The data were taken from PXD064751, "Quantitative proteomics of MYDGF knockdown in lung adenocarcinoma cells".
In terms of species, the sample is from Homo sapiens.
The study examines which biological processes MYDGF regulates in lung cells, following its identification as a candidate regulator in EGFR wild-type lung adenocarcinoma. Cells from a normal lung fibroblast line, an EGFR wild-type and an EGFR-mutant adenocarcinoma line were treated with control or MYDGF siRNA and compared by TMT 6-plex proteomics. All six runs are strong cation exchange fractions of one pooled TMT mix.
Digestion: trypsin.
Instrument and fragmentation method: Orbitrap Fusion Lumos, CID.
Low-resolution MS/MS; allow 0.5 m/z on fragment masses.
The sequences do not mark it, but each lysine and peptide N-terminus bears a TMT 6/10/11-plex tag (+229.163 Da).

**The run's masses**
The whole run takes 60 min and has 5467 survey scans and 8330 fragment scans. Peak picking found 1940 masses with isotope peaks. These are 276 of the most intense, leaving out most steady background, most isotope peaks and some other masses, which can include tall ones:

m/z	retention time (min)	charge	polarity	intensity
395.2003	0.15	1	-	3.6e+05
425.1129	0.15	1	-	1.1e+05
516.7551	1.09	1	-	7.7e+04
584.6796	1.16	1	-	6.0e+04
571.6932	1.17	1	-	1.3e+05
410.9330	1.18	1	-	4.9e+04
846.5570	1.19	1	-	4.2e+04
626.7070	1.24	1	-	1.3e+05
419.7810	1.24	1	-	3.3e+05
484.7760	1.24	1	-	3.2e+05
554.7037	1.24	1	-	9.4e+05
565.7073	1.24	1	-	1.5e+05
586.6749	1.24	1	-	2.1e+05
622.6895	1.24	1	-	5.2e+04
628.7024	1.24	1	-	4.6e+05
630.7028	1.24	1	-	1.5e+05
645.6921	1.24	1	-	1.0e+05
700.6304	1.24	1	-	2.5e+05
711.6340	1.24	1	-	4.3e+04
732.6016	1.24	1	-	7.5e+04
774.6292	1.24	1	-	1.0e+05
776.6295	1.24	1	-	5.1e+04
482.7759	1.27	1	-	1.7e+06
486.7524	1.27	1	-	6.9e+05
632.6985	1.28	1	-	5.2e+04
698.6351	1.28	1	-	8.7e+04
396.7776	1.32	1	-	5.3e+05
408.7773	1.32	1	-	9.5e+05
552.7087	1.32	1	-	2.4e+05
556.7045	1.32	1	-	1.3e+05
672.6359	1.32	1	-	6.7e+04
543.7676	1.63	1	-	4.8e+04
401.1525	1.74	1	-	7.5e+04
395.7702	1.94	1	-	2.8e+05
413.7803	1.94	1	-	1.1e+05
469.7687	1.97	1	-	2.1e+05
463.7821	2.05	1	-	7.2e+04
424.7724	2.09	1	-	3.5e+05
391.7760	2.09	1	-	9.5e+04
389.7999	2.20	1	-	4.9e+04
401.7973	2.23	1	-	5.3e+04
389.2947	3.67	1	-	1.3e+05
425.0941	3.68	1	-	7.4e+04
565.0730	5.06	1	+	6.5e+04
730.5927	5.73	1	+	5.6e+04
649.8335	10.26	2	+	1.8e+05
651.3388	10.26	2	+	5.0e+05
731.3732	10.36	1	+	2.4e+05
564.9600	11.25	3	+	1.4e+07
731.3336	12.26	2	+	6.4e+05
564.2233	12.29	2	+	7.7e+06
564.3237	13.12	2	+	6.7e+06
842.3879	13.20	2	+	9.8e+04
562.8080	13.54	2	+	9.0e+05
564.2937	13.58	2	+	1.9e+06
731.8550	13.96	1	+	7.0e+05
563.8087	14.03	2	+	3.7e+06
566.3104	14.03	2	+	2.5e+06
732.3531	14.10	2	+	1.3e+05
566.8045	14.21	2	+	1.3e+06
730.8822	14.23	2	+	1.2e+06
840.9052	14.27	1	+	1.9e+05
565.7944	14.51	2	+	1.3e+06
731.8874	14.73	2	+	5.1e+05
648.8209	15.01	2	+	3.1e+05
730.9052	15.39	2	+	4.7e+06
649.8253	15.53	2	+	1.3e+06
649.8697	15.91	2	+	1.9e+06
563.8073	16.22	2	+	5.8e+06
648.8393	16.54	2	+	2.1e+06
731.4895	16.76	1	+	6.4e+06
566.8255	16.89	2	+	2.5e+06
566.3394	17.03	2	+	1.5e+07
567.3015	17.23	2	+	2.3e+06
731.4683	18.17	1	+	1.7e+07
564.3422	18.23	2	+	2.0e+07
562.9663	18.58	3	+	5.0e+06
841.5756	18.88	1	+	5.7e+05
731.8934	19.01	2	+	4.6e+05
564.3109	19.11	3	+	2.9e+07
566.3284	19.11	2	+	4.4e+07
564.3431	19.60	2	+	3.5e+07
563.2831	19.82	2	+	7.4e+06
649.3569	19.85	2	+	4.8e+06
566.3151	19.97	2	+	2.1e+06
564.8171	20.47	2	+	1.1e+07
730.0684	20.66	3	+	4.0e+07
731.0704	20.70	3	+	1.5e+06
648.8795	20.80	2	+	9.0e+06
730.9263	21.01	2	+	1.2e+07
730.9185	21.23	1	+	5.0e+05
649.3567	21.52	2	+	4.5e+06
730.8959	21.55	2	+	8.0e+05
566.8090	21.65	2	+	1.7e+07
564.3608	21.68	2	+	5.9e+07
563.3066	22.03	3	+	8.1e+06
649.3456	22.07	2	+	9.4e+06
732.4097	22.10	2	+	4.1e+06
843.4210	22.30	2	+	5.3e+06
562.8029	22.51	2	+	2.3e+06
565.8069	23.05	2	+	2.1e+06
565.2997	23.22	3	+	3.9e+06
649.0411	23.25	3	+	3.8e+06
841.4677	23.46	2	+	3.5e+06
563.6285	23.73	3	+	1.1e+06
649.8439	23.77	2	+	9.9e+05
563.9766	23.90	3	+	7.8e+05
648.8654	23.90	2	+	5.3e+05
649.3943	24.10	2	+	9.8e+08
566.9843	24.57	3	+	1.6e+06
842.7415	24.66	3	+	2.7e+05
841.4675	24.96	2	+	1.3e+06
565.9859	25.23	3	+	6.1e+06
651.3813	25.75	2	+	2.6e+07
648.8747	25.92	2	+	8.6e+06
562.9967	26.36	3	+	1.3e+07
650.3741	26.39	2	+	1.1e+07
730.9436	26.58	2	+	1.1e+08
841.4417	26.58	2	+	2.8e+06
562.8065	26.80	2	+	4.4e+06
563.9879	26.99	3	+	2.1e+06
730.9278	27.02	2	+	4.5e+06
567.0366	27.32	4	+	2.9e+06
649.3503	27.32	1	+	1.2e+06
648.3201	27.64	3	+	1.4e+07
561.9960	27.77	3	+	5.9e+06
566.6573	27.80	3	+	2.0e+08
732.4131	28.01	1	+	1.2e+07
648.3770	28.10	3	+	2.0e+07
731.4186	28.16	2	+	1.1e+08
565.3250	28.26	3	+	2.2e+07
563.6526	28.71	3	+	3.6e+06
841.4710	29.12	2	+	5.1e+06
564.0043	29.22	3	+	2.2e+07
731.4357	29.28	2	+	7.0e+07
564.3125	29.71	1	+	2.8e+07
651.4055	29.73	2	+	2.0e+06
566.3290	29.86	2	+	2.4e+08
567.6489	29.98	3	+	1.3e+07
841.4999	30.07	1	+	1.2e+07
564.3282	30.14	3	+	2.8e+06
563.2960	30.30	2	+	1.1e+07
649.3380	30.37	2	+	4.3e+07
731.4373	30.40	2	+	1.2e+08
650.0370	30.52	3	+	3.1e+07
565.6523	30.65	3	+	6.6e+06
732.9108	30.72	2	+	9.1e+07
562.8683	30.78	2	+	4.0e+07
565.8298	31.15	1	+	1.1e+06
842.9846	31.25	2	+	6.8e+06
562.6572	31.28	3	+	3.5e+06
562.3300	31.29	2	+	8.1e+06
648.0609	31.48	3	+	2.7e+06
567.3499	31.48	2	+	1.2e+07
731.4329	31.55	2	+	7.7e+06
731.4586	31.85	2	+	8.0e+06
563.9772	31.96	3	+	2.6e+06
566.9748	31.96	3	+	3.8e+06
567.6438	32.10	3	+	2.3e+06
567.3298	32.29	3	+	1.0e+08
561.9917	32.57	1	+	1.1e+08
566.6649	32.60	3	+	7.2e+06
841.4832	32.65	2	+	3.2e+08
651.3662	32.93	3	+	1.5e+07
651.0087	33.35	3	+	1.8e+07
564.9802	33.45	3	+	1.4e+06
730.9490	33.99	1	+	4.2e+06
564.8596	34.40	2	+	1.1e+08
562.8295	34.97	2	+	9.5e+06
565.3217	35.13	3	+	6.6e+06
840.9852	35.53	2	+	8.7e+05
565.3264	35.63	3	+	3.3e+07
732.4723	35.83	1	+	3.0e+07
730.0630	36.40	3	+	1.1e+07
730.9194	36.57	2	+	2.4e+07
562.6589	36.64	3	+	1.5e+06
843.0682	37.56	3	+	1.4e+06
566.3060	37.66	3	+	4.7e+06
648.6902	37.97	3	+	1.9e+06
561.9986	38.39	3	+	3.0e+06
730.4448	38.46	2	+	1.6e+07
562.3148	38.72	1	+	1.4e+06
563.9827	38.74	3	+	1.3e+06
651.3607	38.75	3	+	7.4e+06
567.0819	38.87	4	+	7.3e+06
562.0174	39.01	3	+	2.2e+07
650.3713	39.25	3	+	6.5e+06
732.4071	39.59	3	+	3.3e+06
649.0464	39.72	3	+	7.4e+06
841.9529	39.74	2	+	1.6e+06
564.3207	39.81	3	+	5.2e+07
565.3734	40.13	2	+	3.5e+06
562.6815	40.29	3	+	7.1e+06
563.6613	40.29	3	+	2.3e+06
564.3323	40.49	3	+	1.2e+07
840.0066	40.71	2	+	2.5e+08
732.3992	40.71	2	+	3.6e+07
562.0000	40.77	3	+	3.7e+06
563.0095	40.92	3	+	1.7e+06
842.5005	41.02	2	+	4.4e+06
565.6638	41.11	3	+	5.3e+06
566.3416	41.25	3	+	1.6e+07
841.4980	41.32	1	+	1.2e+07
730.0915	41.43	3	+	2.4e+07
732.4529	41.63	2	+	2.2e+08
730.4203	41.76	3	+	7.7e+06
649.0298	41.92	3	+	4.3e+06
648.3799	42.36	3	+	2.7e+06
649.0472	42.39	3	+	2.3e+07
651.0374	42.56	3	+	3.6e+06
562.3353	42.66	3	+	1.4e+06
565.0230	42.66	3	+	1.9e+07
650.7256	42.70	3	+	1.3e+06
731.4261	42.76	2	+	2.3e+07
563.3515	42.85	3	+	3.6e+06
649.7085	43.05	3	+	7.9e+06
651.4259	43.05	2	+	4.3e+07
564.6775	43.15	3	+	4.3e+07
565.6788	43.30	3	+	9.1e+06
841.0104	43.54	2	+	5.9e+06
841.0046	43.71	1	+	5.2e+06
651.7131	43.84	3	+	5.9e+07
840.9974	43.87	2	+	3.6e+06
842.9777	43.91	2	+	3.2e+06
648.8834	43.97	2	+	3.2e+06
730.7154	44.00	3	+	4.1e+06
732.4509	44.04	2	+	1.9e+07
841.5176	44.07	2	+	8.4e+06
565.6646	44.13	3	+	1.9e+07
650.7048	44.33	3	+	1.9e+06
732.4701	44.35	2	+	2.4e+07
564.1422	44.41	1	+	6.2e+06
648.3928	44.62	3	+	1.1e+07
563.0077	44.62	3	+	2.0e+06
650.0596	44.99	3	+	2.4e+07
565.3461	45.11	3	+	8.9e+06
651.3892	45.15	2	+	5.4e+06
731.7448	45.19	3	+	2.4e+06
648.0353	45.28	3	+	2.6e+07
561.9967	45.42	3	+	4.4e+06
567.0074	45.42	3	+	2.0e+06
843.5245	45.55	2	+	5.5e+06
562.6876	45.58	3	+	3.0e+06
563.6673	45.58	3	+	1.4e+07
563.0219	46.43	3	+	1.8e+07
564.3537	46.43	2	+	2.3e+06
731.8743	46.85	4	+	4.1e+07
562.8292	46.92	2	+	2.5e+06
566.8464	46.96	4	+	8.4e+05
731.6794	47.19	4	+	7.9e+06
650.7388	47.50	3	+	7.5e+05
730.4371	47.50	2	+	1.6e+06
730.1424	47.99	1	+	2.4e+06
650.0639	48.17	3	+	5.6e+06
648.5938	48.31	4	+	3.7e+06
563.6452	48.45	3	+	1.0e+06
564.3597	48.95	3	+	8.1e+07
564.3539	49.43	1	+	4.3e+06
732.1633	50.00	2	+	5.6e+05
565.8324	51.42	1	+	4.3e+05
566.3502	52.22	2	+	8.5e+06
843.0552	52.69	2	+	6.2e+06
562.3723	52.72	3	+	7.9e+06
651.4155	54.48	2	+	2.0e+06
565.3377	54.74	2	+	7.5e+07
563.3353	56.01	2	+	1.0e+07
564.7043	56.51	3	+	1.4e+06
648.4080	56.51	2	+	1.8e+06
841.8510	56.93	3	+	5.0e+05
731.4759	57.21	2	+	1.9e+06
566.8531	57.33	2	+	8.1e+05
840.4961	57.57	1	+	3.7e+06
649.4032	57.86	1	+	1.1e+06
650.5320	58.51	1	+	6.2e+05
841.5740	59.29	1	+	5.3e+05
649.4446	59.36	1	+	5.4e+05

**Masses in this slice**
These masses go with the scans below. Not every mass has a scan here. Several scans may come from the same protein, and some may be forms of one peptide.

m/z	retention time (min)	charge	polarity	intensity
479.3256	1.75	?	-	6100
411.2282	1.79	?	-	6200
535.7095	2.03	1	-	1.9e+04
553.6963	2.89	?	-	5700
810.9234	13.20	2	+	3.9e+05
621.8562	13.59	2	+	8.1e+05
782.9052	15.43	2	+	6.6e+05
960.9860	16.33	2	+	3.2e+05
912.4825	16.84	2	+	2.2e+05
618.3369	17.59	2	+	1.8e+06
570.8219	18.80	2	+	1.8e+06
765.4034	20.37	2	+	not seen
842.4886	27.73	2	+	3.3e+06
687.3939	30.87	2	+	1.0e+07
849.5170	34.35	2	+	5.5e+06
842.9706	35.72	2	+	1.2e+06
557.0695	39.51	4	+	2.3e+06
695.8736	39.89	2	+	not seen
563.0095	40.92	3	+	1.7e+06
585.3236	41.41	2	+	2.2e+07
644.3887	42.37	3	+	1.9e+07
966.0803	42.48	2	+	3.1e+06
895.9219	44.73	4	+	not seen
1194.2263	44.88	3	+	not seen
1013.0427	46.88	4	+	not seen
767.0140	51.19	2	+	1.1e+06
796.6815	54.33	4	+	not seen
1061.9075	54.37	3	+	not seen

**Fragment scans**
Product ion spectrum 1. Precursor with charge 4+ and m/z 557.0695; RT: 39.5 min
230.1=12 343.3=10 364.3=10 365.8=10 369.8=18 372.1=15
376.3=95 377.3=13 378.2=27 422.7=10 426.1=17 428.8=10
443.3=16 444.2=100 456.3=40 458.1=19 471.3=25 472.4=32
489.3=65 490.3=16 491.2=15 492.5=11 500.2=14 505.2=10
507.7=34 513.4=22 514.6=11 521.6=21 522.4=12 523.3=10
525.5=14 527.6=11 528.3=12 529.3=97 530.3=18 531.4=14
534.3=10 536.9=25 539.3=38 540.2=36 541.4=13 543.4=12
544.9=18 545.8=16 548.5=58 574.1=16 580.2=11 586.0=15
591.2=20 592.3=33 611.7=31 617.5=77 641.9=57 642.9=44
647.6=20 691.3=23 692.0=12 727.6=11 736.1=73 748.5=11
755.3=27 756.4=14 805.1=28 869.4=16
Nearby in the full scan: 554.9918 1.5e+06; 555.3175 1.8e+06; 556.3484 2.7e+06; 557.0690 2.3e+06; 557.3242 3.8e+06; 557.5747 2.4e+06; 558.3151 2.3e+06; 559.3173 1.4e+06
Putative peptide: NANPEWNQVVNLQIK
Posterior probability: 0.99
Not ruled out: none
Source protein: Myoferlin (MYOF, Q9NZM1)
Annotated peaks:
- 376.3: y1
- 489.3: y2
- 617.5: y3
- 472.4: y6++
- 586.0: y8++
- 736.1: y10++
- 529.3: b3
- 755.3: b5
- 528.3: b7++
- 592.3: b8++
- 641.9: b9++
- 691.3: b10++
- 748.5: b11++
- 805.1: b12++
- 471.3: y2-H2O or b6++
- 377.3: y1 iso1
- 490.3: y2 iso1
- 530.3: b3 iso1
- 756.4: b5 iso1

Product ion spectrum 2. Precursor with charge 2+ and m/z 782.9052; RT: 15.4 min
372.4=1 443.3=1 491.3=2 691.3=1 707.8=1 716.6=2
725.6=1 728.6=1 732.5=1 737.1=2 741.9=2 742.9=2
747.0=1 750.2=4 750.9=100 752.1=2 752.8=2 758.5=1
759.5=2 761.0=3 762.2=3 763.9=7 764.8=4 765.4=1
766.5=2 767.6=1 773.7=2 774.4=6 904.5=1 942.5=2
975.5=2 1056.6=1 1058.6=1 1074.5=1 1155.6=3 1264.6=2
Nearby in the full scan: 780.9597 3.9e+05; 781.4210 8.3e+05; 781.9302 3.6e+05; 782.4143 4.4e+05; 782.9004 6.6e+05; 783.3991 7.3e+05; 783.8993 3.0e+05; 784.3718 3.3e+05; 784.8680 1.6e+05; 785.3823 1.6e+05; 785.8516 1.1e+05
Putative peptide: AAAM[+15.9949]AAAAAETSQR
Posterior probability: 0.90
Not ruled out: none
Source protein: NEDD4 family-interacting protein 2 (NDFIP2, Q9NV92)
Annotated peaks:
- 491.3: y4
- 1074.5: b10

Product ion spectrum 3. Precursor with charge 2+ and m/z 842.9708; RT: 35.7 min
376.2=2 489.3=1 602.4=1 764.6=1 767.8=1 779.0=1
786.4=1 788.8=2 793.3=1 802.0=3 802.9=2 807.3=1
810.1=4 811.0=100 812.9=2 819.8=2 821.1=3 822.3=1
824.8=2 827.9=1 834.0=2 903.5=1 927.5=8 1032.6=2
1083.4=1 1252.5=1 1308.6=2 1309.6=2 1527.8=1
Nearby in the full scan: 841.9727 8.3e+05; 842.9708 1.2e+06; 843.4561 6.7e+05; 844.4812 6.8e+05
Putative peptide: M[+15.9949]FEETAELLK
Posterior probability: 0.90
Not ruled out: none
Source protein: Centrosomal protein of 44 kDa (CEP44, Q9C0F1)
Annotated peaks:
- 376.2: y1
- 489.3: y2
- 602.4: y3
- 1083.4: b7

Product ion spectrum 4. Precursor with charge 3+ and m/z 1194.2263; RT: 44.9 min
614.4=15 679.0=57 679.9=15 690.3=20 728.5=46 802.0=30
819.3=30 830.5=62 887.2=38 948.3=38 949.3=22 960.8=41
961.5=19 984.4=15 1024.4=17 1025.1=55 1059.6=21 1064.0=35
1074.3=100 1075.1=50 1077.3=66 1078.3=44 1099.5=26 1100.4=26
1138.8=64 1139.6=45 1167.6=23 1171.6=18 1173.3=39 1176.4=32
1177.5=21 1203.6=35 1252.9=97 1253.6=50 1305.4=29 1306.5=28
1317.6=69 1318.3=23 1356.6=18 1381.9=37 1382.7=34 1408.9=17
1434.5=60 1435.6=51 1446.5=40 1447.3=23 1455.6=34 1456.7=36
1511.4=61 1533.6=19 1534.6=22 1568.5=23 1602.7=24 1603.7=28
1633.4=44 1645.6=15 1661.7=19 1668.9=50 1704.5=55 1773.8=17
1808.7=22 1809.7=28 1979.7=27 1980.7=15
Putative peptide: LEHEVFDAGEVFGIM[+15.9949]QVEEVEEEEDEAAR
Posterior probability: 0.99
Not ruled out: none
Source protein: Tubulin--tyrosine ligase-like protein 12 (TTLL12, Q14166)
Annotated peaks:
- 690.3: y6
- 819.3: y7
- 948.3: y8
- 1077.3: y9
- 1176.4: y10
- 1305.4: y11
- 1434.5: y12
- 1533.6: y13
- 1661.7: y14
- 1808.7: y15
- 961.5: y16++
- 984.4: b6
- 1099.5: b7
- 614.4: b9++
- 1356.6: b10
- 679.0: b10++
- 1455.6: b11
- 728.5: b11++
- 1602.7: b12
- 802.0: b12++
- 830.5: b13++
- 887.2: b14++
- 960.8: b15++
- 1024.4: b16++
- 1074.3: b17++
- 1138.8: b18++
- 1252.9: b20++
- 1317.6: b21++
- 1381.9: b22++
- 1446.5: b23++
- 1568.5: b25++
- 949.3: y8 iso1
- 1078.3: y9 iso1
- 1306.5: y11 iso1
- 1435.6: y12 iso1
- 1456.7: b11 iso1
- 1534.6: y13 iso1
- 1603.7: b12 iso1
- 1809.7: y15 iso1

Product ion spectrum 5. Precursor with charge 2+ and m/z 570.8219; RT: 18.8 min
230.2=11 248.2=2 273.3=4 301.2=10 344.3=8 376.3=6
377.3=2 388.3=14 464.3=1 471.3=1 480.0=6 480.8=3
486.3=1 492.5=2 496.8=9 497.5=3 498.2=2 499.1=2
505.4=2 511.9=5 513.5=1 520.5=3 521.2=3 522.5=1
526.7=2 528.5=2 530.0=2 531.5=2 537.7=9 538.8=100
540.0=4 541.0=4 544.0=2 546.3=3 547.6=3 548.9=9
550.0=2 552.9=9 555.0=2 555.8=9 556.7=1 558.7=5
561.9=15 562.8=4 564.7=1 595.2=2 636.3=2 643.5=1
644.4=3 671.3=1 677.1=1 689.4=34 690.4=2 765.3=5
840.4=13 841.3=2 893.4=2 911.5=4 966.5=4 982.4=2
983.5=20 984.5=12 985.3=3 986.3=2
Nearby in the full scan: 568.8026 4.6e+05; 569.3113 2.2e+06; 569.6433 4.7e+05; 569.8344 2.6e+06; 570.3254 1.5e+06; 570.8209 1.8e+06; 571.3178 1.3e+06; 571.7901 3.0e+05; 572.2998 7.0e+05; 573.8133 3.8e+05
Putative peptide: none found

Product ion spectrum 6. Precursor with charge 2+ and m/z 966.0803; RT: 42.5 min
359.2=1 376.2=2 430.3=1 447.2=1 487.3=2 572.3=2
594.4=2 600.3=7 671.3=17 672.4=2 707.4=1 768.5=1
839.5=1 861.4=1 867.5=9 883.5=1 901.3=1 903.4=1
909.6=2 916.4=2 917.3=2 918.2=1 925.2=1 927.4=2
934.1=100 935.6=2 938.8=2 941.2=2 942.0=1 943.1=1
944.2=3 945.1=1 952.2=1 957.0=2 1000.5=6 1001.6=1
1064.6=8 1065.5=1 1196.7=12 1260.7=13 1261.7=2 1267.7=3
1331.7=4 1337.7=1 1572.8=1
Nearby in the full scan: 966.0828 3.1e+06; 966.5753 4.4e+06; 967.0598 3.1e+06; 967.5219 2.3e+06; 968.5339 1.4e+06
Putative peptide: EAGLAPVPM[+15.9949]IIFAK
Posterior probability: 0.99
Not ruled out: none
Source protein: Uroporphyrinogen decarboxylase (UROD, P06132)
Annotated peaks:
- 376.2: y1
- 447.2: y2
- 594.4: y3
- 707.4: y4
- 1064.6: y7
- 1260.7: y9
- 1331.7: y10
- 487.3: b3
- 600.3: b4
- 671.3: b5
- 867.5: b7
- 1337.7: b11
- 1196.7: a10
- 957.0: precursor-H2O++
- 672.4: b5 iso1
- 1065.5: y7 iso1
- 1261.7: y9 iso1

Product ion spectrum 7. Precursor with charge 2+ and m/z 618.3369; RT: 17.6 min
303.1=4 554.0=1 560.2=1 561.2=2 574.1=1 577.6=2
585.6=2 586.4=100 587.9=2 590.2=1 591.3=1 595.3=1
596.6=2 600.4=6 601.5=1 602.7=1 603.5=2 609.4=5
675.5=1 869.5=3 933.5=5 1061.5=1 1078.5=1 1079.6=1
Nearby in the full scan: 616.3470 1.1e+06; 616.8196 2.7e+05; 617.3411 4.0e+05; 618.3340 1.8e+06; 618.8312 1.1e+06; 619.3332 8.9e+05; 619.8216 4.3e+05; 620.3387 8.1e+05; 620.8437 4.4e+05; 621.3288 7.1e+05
Putative peptide: LLM[+15.9949]NSEQR
Posterior probability: 0.75
Not ruled out: SLM[+15.9949]VQEQR 0.05
More than one peptide fits the precursor and some of the fragments.
Source protein: Guided entry of tail-anchored proteins factor CAMLG (CAMLG, P49069), if the peptide is right
Annotated peaks for the leading candidate:
- 303.1: y2
- 603.5: b3
- 933.5: b6
- 586.4: b3-NH3
- 609.4: precursor-H2O++

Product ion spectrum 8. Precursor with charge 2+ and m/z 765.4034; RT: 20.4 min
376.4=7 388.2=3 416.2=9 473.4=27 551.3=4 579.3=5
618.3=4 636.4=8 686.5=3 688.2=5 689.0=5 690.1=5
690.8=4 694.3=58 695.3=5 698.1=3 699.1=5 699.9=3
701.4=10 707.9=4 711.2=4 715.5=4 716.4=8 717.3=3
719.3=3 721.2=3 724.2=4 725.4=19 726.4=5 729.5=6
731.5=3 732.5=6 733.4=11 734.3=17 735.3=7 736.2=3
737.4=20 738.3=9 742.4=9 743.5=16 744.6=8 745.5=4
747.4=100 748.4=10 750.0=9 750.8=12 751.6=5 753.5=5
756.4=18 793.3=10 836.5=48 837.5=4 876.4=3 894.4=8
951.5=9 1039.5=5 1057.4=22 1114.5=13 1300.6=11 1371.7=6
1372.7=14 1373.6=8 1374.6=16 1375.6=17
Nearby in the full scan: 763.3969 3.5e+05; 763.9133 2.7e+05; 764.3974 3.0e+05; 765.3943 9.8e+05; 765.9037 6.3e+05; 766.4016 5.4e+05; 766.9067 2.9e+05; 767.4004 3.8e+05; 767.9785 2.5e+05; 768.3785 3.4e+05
Putative peptide: GEYDVTM[+31.9898]PK
Posterior probability: 0.90
Not ruled out: none
Source protein: Neuroblast differentiation-associated protein AHNAK (AHNAK, Q09666)
Annotated peaks:
- 376.4: y1
- 473.4: y2
- 636.4: y3
- 737.4: y4
- 836.5: y5
- 951.5: y6
- 1114.5: y7
- 416.2: b2
- 579.3: b3
- 694.3: b4
- 793.3: b5
- 894.4: b6
- 1057.4: b7
- 618.3: y3-H2O
- 876.4: b6-H2O
- 1039.5: b7-H2O
- 388.2: a2
- 551.3: a3
- 756.4: precursor-H2O++
- 695.3: b4 iso1
- 738.3: y4 iso1
- 837.5: y5 iso1

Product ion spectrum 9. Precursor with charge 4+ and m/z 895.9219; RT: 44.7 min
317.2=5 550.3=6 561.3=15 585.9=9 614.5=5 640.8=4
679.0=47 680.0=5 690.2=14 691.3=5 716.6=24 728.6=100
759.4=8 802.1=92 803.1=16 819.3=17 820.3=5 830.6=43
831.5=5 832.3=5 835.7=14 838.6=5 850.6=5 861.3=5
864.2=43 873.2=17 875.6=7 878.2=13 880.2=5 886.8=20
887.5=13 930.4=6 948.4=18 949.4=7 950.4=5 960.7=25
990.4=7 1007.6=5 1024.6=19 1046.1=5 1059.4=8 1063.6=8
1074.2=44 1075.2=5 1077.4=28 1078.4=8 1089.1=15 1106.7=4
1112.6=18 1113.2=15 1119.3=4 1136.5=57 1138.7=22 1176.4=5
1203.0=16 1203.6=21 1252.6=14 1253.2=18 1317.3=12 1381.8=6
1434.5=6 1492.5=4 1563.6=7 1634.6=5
Same neutral mass as scan 4, in a different charge state and at about the same time. Recurring here: scan 4's b21++, b22++, y6, y7, y8, y9, y10 and y12.
Putative peptide: LEHEVFDAGEVFGIM[+15.9949]QVEEVEEEEDEAAR
Posterior probability: 0.99
Not ruled out: none
Source protein: Tubulin--tyrosine ligase-like protein 12 (TTLL12, Q14166)
Annotated peaks:
- 317.2: y3
- 561.3: y5
- 690.2: y6
- 819.3: y7
- 948.4: y8
- 1077.4: y9
- 1176.4: y10
- 1434.5: y12
- 1063.6: y18++
- 1113.2: y19++
- 550.3: b7++
- 585.9: b8++
- 614.5: b9++
- 679.0: b10++
- 728.6: b11++
- 802.1: b12++
- 830.6: b13++
- 886.8: b14++
- 960.7: b15++
- 1024.6: b16++
- 1074.2: b17++
- 1138.7: b18++
- 1203.0: b19++
- 1252.6: b20++
- 1317.3: b21++
- 1381.8: b22++
- 930.4: y8-H2O
- 1059.4: y9-H2O
- 878.2: b14-H2O++
- 691.3: y6 iso1
- 820.3: y7 iso1
- 949.4: y8 iso1
- 1078.4: y9 iso1

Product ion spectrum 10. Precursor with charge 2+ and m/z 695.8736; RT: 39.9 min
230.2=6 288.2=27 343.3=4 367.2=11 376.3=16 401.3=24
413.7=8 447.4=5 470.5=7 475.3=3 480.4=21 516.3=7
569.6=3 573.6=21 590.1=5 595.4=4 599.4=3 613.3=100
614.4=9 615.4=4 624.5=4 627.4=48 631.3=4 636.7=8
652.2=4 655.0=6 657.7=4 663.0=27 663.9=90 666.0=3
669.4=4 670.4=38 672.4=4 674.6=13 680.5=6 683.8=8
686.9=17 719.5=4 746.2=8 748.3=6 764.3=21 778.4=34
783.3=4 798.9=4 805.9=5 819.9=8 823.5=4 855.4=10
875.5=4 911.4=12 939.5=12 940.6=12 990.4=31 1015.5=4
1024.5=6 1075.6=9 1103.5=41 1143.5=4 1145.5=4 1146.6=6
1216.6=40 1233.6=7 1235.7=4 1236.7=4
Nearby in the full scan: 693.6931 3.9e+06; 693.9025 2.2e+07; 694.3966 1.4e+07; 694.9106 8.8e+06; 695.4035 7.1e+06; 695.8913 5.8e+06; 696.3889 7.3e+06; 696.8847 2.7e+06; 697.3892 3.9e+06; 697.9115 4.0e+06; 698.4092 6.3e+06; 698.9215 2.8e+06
Putative peptide: unknown

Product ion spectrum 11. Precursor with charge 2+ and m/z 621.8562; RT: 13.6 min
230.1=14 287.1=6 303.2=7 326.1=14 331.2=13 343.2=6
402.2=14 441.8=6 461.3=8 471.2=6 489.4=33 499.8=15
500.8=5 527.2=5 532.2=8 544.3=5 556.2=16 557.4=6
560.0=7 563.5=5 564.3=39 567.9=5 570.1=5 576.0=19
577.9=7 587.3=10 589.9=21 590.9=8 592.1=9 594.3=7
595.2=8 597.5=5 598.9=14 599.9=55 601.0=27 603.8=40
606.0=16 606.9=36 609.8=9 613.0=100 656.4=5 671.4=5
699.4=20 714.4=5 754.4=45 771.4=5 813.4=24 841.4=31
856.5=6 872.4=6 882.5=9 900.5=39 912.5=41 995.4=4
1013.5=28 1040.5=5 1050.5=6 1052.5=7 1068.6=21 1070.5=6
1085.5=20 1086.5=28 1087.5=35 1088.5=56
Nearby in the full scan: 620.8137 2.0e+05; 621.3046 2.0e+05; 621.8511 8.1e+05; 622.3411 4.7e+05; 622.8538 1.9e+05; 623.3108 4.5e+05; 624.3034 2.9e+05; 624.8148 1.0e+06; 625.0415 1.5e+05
Putative peptide: TASPINSPAR
Posterior probability: 0.99
Not ruled out: none
Source protein: Fibronectin type III and SPRY domain-containing protein 1 (FSD1, Q9BTV5)
Annotated peaks:
- 343.2: y3
- 544.3: y5
- 754.4: y7
- 841.4: y8
- 912.5: y9
- 331.2: b1
- 402.2: b2
- 489.4: b3
- 699.4: b5
- 813.4: b6
- 900.5: b7
- 1068.6: b9
- 326.1: y3-NH3
- 527.2: y5-NH3
- 471.2: b3-H2O
- 882.5: b7-H2O
- 1050.5: b9-H2O
- 303.2: a1
- 461.3: a3
- 613.0: precursor-H2O++

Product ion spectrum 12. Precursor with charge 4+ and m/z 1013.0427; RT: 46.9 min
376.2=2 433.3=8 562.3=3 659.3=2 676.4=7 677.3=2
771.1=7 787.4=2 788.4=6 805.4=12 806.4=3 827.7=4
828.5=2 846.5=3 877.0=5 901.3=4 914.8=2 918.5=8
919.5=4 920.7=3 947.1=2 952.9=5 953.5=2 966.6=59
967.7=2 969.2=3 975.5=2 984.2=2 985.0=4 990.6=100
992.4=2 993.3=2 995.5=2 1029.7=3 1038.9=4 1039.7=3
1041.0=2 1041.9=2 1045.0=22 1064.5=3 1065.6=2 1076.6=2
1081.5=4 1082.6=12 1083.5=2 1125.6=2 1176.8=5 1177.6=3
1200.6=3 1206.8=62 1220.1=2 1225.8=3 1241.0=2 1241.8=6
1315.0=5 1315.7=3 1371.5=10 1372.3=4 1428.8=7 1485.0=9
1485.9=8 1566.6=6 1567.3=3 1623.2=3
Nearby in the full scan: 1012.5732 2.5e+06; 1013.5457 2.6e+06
Putative peptide: TSTVDLPIENQLLWQIDREM[+15.9949]LNLYIENEGK
Posterior probability: 0.99
Not ruled out: none
Source protein: Heat shock 70 kDa protein 4 (HSPA4, P34932)
Annotated peaks:
- 376.2: y1
- 433.3: y2
- 562.3: y3
- 676.4: y4
- 805.4: y5
- 918.5: y6
- 1081.5: y7
- 846.5: b6
- 1041.0: b16++
- 1176.8: b18++
- 1371.5: b21++
- 1485.0: b23++
- 788.4: y5-NH3
- 1064.5: y7-NH3
- 677.3: y4 iso1
- 806.4: y5 iso1
- 919.5: y6 iso1
- 1065.6: y7-NH3 iso1

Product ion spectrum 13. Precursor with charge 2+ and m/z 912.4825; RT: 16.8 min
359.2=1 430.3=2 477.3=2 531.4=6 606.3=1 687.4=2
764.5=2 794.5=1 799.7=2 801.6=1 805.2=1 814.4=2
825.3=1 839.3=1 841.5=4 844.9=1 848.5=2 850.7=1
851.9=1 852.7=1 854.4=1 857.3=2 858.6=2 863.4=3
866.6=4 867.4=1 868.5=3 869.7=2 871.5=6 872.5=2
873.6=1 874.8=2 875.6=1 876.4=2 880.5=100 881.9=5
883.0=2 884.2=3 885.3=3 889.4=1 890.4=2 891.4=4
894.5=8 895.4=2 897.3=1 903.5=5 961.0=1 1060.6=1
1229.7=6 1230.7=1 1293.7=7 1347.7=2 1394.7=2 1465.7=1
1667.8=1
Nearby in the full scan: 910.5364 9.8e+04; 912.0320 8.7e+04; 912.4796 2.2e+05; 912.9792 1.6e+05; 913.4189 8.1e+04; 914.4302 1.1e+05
Putative peptide: EATPGEM[+15.9949]VSAETK
Posterior probability: 0.90
Not ruled out: none
Source protein: Centrosomal protein of 170 kDa protein B (CEP170B, Q9Y4F5)
Annotated peaks:
- 477.3: y2
- 764.5: y5
- 863.4: y6
- 1293.7: y10
- 531.4: b3
- 814.4: b6
- 1060.6: b8
- 1347.7: b11
- 903.5: precursor-H2O++

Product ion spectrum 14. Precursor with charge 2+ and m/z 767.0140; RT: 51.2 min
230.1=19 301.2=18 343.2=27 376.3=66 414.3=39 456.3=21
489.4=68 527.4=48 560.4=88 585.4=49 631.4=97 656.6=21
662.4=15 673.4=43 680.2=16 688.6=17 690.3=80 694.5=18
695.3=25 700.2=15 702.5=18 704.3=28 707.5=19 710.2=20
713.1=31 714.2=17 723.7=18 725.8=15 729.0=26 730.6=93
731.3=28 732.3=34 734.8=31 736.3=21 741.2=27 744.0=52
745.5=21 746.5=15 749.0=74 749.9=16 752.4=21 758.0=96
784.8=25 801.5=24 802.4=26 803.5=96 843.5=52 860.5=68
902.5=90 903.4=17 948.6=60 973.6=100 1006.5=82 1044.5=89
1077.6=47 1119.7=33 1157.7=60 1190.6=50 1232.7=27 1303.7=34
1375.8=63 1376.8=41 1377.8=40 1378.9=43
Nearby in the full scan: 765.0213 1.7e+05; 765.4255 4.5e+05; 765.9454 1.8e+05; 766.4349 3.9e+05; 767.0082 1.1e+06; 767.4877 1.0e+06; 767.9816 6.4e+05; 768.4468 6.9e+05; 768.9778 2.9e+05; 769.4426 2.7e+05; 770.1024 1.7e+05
Putative peptide: ALLYLVAALK
Posterior probability: 0.99
Not ruled out: none
Source protein: Fanconi anemia group G protein (FANCG, O15287)
Annotated peaks:
- 376.3: y1
- 489.4: y2
- 560.4: y3
- 631.4: y4
- 730.6: y5
- 843.5: y6
- 1006.5: y7
- 1119.7: y8
- 1232.7: y9
- 301.2: b1
- 414.3: b2
- 527.4: b3
- 690.3: b4
- 803.5: b5
- 902.5: b6
- 973.6: b7
- 1044.5: b8
- 1157.7: b9
- 662.4: a4
- 758.0: precursor-H2O++
- 903.4: b6 iso1

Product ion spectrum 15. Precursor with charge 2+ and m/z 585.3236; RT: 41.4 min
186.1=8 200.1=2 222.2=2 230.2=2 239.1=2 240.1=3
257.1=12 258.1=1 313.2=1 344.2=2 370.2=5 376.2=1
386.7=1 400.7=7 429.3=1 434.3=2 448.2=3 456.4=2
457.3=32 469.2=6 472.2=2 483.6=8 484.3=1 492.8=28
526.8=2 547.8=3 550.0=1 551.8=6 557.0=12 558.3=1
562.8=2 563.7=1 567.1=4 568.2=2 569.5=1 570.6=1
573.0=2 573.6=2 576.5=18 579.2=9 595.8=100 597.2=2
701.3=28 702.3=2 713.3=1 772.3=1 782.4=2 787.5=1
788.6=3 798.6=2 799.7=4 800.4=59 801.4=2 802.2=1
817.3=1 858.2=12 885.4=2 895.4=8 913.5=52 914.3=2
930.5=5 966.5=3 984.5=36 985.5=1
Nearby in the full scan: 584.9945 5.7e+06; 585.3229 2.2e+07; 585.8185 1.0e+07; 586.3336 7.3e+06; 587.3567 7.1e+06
Putative peptide: no peptide assigned

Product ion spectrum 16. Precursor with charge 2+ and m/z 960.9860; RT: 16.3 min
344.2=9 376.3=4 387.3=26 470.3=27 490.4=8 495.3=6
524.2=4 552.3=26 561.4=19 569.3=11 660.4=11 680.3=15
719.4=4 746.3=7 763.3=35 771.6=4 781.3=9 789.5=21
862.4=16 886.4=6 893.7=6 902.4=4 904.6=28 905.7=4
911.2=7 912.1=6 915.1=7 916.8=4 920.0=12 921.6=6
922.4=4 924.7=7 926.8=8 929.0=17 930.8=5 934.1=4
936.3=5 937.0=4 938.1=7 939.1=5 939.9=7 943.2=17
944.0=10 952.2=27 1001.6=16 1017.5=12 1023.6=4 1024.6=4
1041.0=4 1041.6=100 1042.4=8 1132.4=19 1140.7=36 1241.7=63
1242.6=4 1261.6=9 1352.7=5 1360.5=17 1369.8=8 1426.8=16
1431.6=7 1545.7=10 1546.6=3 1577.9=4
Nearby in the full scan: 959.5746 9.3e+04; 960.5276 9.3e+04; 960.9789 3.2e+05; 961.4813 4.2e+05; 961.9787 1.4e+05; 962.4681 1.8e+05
Putative peptide: not identified

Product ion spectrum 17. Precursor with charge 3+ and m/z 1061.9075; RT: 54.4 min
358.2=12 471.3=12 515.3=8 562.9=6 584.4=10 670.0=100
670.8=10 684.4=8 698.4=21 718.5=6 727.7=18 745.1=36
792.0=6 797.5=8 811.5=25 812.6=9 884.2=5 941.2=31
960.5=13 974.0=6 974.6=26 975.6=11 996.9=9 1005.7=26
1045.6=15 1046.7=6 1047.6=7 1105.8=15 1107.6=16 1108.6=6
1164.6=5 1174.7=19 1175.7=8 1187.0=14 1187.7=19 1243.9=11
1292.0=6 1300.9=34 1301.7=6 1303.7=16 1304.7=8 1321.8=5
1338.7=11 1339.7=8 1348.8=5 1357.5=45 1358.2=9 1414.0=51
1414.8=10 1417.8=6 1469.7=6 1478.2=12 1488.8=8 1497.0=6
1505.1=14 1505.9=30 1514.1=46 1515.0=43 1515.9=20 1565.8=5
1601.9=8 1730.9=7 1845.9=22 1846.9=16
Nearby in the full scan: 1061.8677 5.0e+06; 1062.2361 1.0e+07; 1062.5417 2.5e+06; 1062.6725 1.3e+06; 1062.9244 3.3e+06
Putative peptide: QILNLYAEENAIEDTIFYLGEALRR
Posterior probability: 0.99
Not ruled out: none
Source protein: Tumor susceptibility gene 101 protein (TSG101, Q99816)
Annotated peaks:
- 515.3: y4
- 562.9: y9++
- 1338.7: y11
- 670.0: y11++
- 727.7: y12++
- 884.2: y15++
- 941.2: y16++
- 1005.7: y17++
- 1105.8: y19++
- 1187.0: y20++
- 1243.9: y21++
- 1300.9: y22++
- 1357.5: y23++
- 1414.0: y24++
- 358.2: b1
- 471.3: b2
- 584.4: b3
- 698.4: b4
- 811.5: b5
- 974.6: b6
- 1045.6: b7
- 1174.7: b8
- 1303.7: b9
- 1417.8: b10
- 1488.8: b11
- 745.1: b11++
- 1601.9: b12
- 1730.9: b13
- 1845.9: b14
- 974.0: b15++
- 1505.1: b24++
- 684.4: y6-NH3
- 797.5: y7-NH3
- 960.5: y8-NH3
- 1107.6: y9-NH3
- 1321.8: y11-NH3
- 718.5: y12-H2O++
- 1565.8: y13-NH3
- 812.6: b5 iso1
- 975.6: b6 iso1
- 1046.7: b7 iso1
- 1108.6: y9-NH3 iso1
- 1175.7: b8 iso1
- 1304.7: b9 iso1
- 1339.7: y11 iso1
- 1846.9: b14 iso1

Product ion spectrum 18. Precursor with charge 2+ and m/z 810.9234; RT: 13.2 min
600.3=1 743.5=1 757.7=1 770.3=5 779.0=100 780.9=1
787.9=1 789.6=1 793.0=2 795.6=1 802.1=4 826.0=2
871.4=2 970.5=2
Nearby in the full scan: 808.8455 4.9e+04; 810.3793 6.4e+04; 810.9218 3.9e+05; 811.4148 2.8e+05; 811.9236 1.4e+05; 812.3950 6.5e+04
Putative peptide: NQQSLAVSNM[+15.9949]GAR
Posterior probability: 0.90
Not ruled out: none
Source protein: Tyrosine-protein phosphatase non-receptor type 9 (PTPN9, P43378)
Annotated peaks:
- 802.1: precursor-H2O++

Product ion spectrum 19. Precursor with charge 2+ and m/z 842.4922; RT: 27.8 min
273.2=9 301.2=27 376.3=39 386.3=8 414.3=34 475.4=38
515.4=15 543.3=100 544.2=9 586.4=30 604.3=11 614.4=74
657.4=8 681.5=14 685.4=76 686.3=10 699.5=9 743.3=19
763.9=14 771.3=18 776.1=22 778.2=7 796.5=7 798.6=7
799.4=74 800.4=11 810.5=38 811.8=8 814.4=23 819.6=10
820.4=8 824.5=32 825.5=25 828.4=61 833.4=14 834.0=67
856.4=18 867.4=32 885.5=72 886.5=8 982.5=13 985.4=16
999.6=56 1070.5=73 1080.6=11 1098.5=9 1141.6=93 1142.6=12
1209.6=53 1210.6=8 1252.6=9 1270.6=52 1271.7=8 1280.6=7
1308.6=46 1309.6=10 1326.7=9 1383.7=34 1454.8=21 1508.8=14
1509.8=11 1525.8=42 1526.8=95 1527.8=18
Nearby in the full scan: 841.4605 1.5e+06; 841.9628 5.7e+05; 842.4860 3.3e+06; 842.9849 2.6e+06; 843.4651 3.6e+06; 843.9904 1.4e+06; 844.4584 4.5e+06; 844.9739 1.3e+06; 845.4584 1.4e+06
Putative peptide: ALEAANGELE[-18.0106]VK
Posterior probability: 0.85
Not ruled out: none
Source protein: Keratin, type I cytoskeletal 19 (KRT19, P08727) (or a close relative)
Annotated peaks:
- 376.3: y1
- 475.4: y2
- 586.4: y3
- 699.5: y4
- 828.4: y5
- 885.5: y6
- 999.6: y7
- 1070.5: y8
- 1141.6: y9
- 1270.6: y10
- 1383.7: y11
- 301.2: b1
- 414.3: b2
- 543.3: b3
- 614.4: b4
- 685.4: b5
- 799.4: b6
- 856.4: b7
- 985.4: b8
- 1098.5: b9
- 1209.6: b10
- 1308.6: b11
- 681.5: y4-H2O
- 982.5: y7-NH3
- 1252.6: y10-H2O
- 1080.6: b9-H2O
- 273.2: a1
- 386.3: a2
- 515.4: a3
- 657.4: a5
- 1280.6: a11
- 833.4: precursor-H2O++
- 544.2: b3 iso1
- 686.3: b5 iso1
- 800.4: b6 iso1
- 886.5: y6 iso1
- 1142.6: y9 iso1
- 1210.6: b10 iso1
- 1271.7: y10 iso1
- 1309.6: b11 iso1

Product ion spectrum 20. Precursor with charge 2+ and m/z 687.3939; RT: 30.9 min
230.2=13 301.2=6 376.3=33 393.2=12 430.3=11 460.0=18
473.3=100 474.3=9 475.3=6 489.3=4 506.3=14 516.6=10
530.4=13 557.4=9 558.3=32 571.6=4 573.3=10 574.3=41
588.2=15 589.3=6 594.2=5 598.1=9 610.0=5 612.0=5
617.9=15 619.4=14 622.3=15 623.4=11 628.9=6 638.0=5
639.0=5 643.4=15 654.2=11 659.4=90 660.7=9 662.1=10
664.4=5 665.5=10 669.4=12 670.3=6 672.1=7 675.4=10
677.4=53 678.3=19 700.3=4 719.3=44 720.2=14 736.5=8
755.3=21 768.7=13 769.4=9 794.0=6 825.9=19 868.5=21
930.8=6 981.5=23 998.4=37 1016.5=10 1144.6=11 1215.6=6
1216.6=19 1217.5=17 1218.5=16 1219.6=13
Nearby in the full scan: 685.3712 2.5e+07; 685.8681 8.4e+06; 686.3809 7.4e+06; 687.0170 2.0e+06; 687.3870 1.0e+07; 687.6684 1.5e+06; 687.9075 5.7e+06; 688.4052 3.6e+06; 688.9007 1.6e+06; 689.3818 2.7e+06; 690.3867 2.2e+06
Putative peptide: YLLTM[+31.9898]DK
Posterior probability: 0.90
Not ruled out: none
Source protein: SUMO-activating enzyme subunit 2 (UBA2, Q9UBT2)
Annotated peaks:
- 376.3: y1
- 654.2: y3
- 755.3: y4
- 868.5: y5
- 981.5: y6
- 393.2: b1
- 506.3: b2
- 619.4: b3
- 998.4: b6
- 489.3: b2-NH3

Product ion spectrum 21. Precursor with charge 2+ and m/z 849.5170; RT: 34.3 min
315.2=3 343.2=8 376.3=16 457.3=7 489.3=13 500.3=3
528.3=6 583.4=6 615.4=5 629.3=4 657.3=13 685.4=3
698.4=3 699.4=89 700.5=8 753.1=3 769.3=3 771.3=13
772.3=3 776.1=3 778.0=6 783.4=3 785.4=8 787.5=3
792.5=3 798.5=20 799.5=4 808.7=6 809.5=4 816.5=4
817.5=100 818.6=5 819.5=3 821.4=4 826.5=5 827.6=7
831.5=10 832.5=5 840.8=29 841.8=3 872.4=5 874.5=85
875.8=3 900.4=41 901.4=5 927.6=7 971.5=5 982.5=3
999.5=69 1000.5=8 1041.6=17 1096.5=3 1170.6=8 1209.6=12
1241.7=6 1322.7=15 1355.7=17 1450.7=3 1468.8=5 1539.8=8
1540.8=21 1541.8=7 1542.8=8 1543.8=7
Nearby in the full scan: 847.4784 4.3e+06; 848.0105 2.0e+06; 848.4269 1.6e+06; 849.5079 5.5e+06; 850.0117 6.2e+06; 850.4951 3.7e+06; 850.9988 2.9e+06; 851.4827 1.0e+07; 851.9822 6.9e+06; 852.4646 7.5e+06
Putative peptide: INAENEVPILK
Posterior probability: 0.99
Not ruled out: none
Source protein: Centrosomal protein of 170 kDa protein B (CEP170B, Q9Y4F5)
Annotated peaks:
- 376.3: y1
- 489.3: y2
- 699.4: y4
- 798.5: y5
- 927.6: y6
- 1041.6: y7
- 1170.6: y8
- 1241.7: y9
- 1355.7: y10
- 343.2: b1
- 457.3: b2
- 528.3: b3
- 657.3: b4
- 771.3: b5
- 900.4: b6
- 999.5: b7
- 1096.5: b8
- 1209.6: b9
- 1322.7: b10
- 982.5: b7-NH3
- 315.2: a1
- 500.3: a3
- 629.3: a4
- 872.4: a6
- 971.5: a7
- 700.5: y4 iso1
- 772.3: b5 iso1
- 799.5: y5 iso1
- 901.4: b6 iso1
- 1000.5: b7 iso1

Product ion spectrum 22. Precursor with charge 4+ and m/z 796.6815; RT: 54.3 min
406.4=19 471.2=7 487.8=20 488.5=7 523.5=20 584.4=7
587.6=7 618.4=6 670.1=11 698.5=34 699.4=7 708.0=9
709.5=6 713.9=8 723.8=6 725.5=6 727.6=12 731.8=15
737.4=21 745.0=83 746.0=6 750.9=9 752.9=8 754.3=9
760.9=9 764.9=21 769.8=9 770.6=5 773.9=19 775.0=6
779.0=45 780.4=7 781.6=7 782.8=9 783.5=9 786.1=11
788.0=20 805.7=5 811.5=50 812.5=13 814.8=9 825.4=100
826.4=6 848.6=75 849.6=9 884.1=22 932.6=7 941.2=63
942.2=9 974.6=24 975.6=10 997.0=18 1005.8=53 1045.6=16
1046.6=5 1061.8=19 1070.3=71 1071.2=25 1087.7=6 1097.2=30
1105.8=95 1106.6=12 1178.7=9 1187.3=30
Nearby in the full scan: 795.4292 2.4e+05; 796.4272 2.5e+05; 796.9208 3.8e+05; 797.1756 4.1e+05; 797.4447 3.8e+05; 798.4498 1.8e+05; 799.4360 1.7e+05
Same neutral mass as scan 17, at another charge and at about the same time. Shared peaks include that scan's b7, y11++, y12++, y15++, y16++, y17++, y19++ and y20++.
Putative peptide: QILNLYAEENAIEDTIFYLGEALRR
Posterior probability: 0.99
Not ruled out: none
Source protein: Tumor susceptibility gene 101 protein (TSG101, Q99816)
Annotated peaks:
- 670.1: y11++
- 727.6: y12++
- 848.6: y14++
- 884.1: y15++
- 941.2: y16++
- 1005.8: y17++
- 1070.3: y18++
- 713.9: y18+++
- 1105.8: y19++
- 1187.3: y20++
- 471.2: b2
- 584.4: b3
- 698.5: b4
- 811.5: b5
- 974.6: b6
- 1045.6: b7
- 699.4: b4 iso1
- 812.5: b5 iso1
- 975.6: b6 iso1
- 1046.6: b7 iso1

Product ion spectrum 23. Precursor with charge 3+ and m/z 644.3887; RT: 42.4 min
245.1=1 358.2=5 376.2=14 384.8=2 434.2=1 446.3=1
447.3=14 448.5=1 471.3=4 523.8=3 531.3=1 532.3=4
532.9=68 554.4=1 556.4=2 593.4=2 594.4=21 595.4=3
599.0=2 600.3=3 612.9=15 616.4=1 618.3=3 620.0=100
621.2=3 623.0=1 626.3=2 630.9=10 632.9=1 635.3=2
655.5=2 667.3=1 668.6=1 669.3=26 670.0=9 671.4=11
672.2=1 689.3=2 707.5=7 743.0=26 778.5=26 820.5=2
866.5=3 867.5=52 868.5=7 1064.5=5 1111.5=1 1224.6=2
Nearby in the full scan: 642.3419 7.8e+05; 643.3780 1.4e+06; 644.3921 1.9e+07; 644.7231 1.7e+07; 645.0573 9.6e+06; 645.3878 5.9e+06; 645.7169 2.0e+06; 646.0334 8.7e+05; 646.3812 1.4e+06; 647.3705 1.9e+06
The same neutral mass as scan 6, at another charge and at about the same time. The peaks in common include that scan's b4, b5, b7, y1, y2, y3, y4 and y7.
Putative peptide: EAGLAPVPM[+15.9949]IIFAK
Posterior probability: 0.99
Not ruled out: none
Source protein: Uroporphyrinogen decarboxylase (UROD, P06132)
Annotated peaks:
- 376.2: y1
- 447.3: y2
- 594.4: y3
- 707.5: y4
- 1064.5: y7
- 532.9: y7++
- 630.9: y9++
- 600.3: b4
- 671.4: b5
- 867.5: b7
- 556.4: b9++
- 612.9: b10++
- 669.3: b11++
- 743.0: b12++
- 778.5: b13++
- 358.2: y1-H2O
- 523.8: y7-H2O++
- 595.4: y3 iso1
- 672.2: b5 iso1
- 868.5: b7 iso1

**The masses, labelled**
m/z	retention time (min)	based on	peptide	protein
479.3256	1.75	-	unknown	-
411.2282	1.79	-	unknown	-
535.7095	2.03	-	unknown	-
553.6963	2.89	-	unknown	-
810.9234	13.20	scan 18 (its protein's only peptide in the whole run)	NQQSLAVSNM[+15.9949]GAR	PTPN9 (rests on one peptide)
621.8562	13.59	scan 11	TASPINSPAR	FSD1
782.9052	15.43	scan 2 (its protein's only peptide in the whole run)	AAAM[+15.9949]AAAAAETSQR	NDFIP2 (rests on one peptide)
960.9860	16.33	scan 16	unknown	-
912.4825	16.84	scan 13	EATPGEM[+15.9949]VSAETK	CEP170B
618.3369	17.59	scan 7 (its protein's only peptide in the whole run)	LLM[+15.9949]NSEQR (uncertain)	CAMLG, if the peptide is right (rests on one peptide)
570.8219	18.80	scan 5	unknown	-
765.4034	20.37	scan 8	GEYDVTM[+31.9898]PK	AHNAK
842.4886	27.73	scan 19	ALEAANGELE[-18.0106]VK	KRT19 (or a close relative)
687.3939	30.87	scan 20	YLLTM[+31.9898]DK	UBA2
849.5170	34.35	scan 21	INAENEVPILK	CEP170B
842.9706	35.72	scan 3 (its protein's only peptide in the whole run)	M[+15.9949]FEETAELLK	CEP44 (rests on one peptide)
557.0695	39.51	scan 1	NANPEWNQVVNLQIK	MYOF
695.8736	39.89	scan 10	unknown	-
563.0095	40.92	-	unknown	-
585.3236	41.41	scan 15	unknown	-
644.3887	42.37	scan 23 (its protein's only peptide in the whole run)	EAGLAPVPM[+15.9949]IIFAK	UROD (rests on one peptide)
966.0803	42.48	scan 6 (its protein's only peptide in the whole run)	EAGLAPVPM[+15.9949]IIFAK	UROD (rests on one peptide)
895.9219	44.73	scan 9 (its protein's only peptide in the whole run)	LEHEVFDAGEVFGIM[+15.9949]QVEEVEEEEDEAAR	TTLL12 (rests on one peptide)
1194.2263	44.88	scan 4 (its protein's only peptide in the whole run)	LEHEVFDAGEVFGIM[+15.9949]QVEEVEEEEDEAAR	TTLL12 (rests on one peptide)
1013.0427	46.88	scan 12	TSTVDLPIENQLLWQIDREM[+15.9949]LNLYIENEGK	HSPA4
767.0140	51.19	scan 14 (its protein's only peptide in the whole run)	ALLYLVAALK	FANCG (rests on one peptide)
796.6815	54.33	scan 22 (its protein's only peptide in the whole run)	QILNLYAEENAIEDTIFYLGEALRR	TSG101 (rests on one peptide)
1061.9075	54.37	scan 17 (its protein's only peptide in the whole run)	QILNLYAEENAIEDTIFYLGEALRR	TSG101 (rests on one peptide)

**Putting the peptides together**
- Scans 13 and 21: 2 peptides of Centrosomal protein of 170 kDa protein B (CEP170B, Q9Y4F5). These scans cover residues 301-313 and 1476-1486 of its 1589 residues.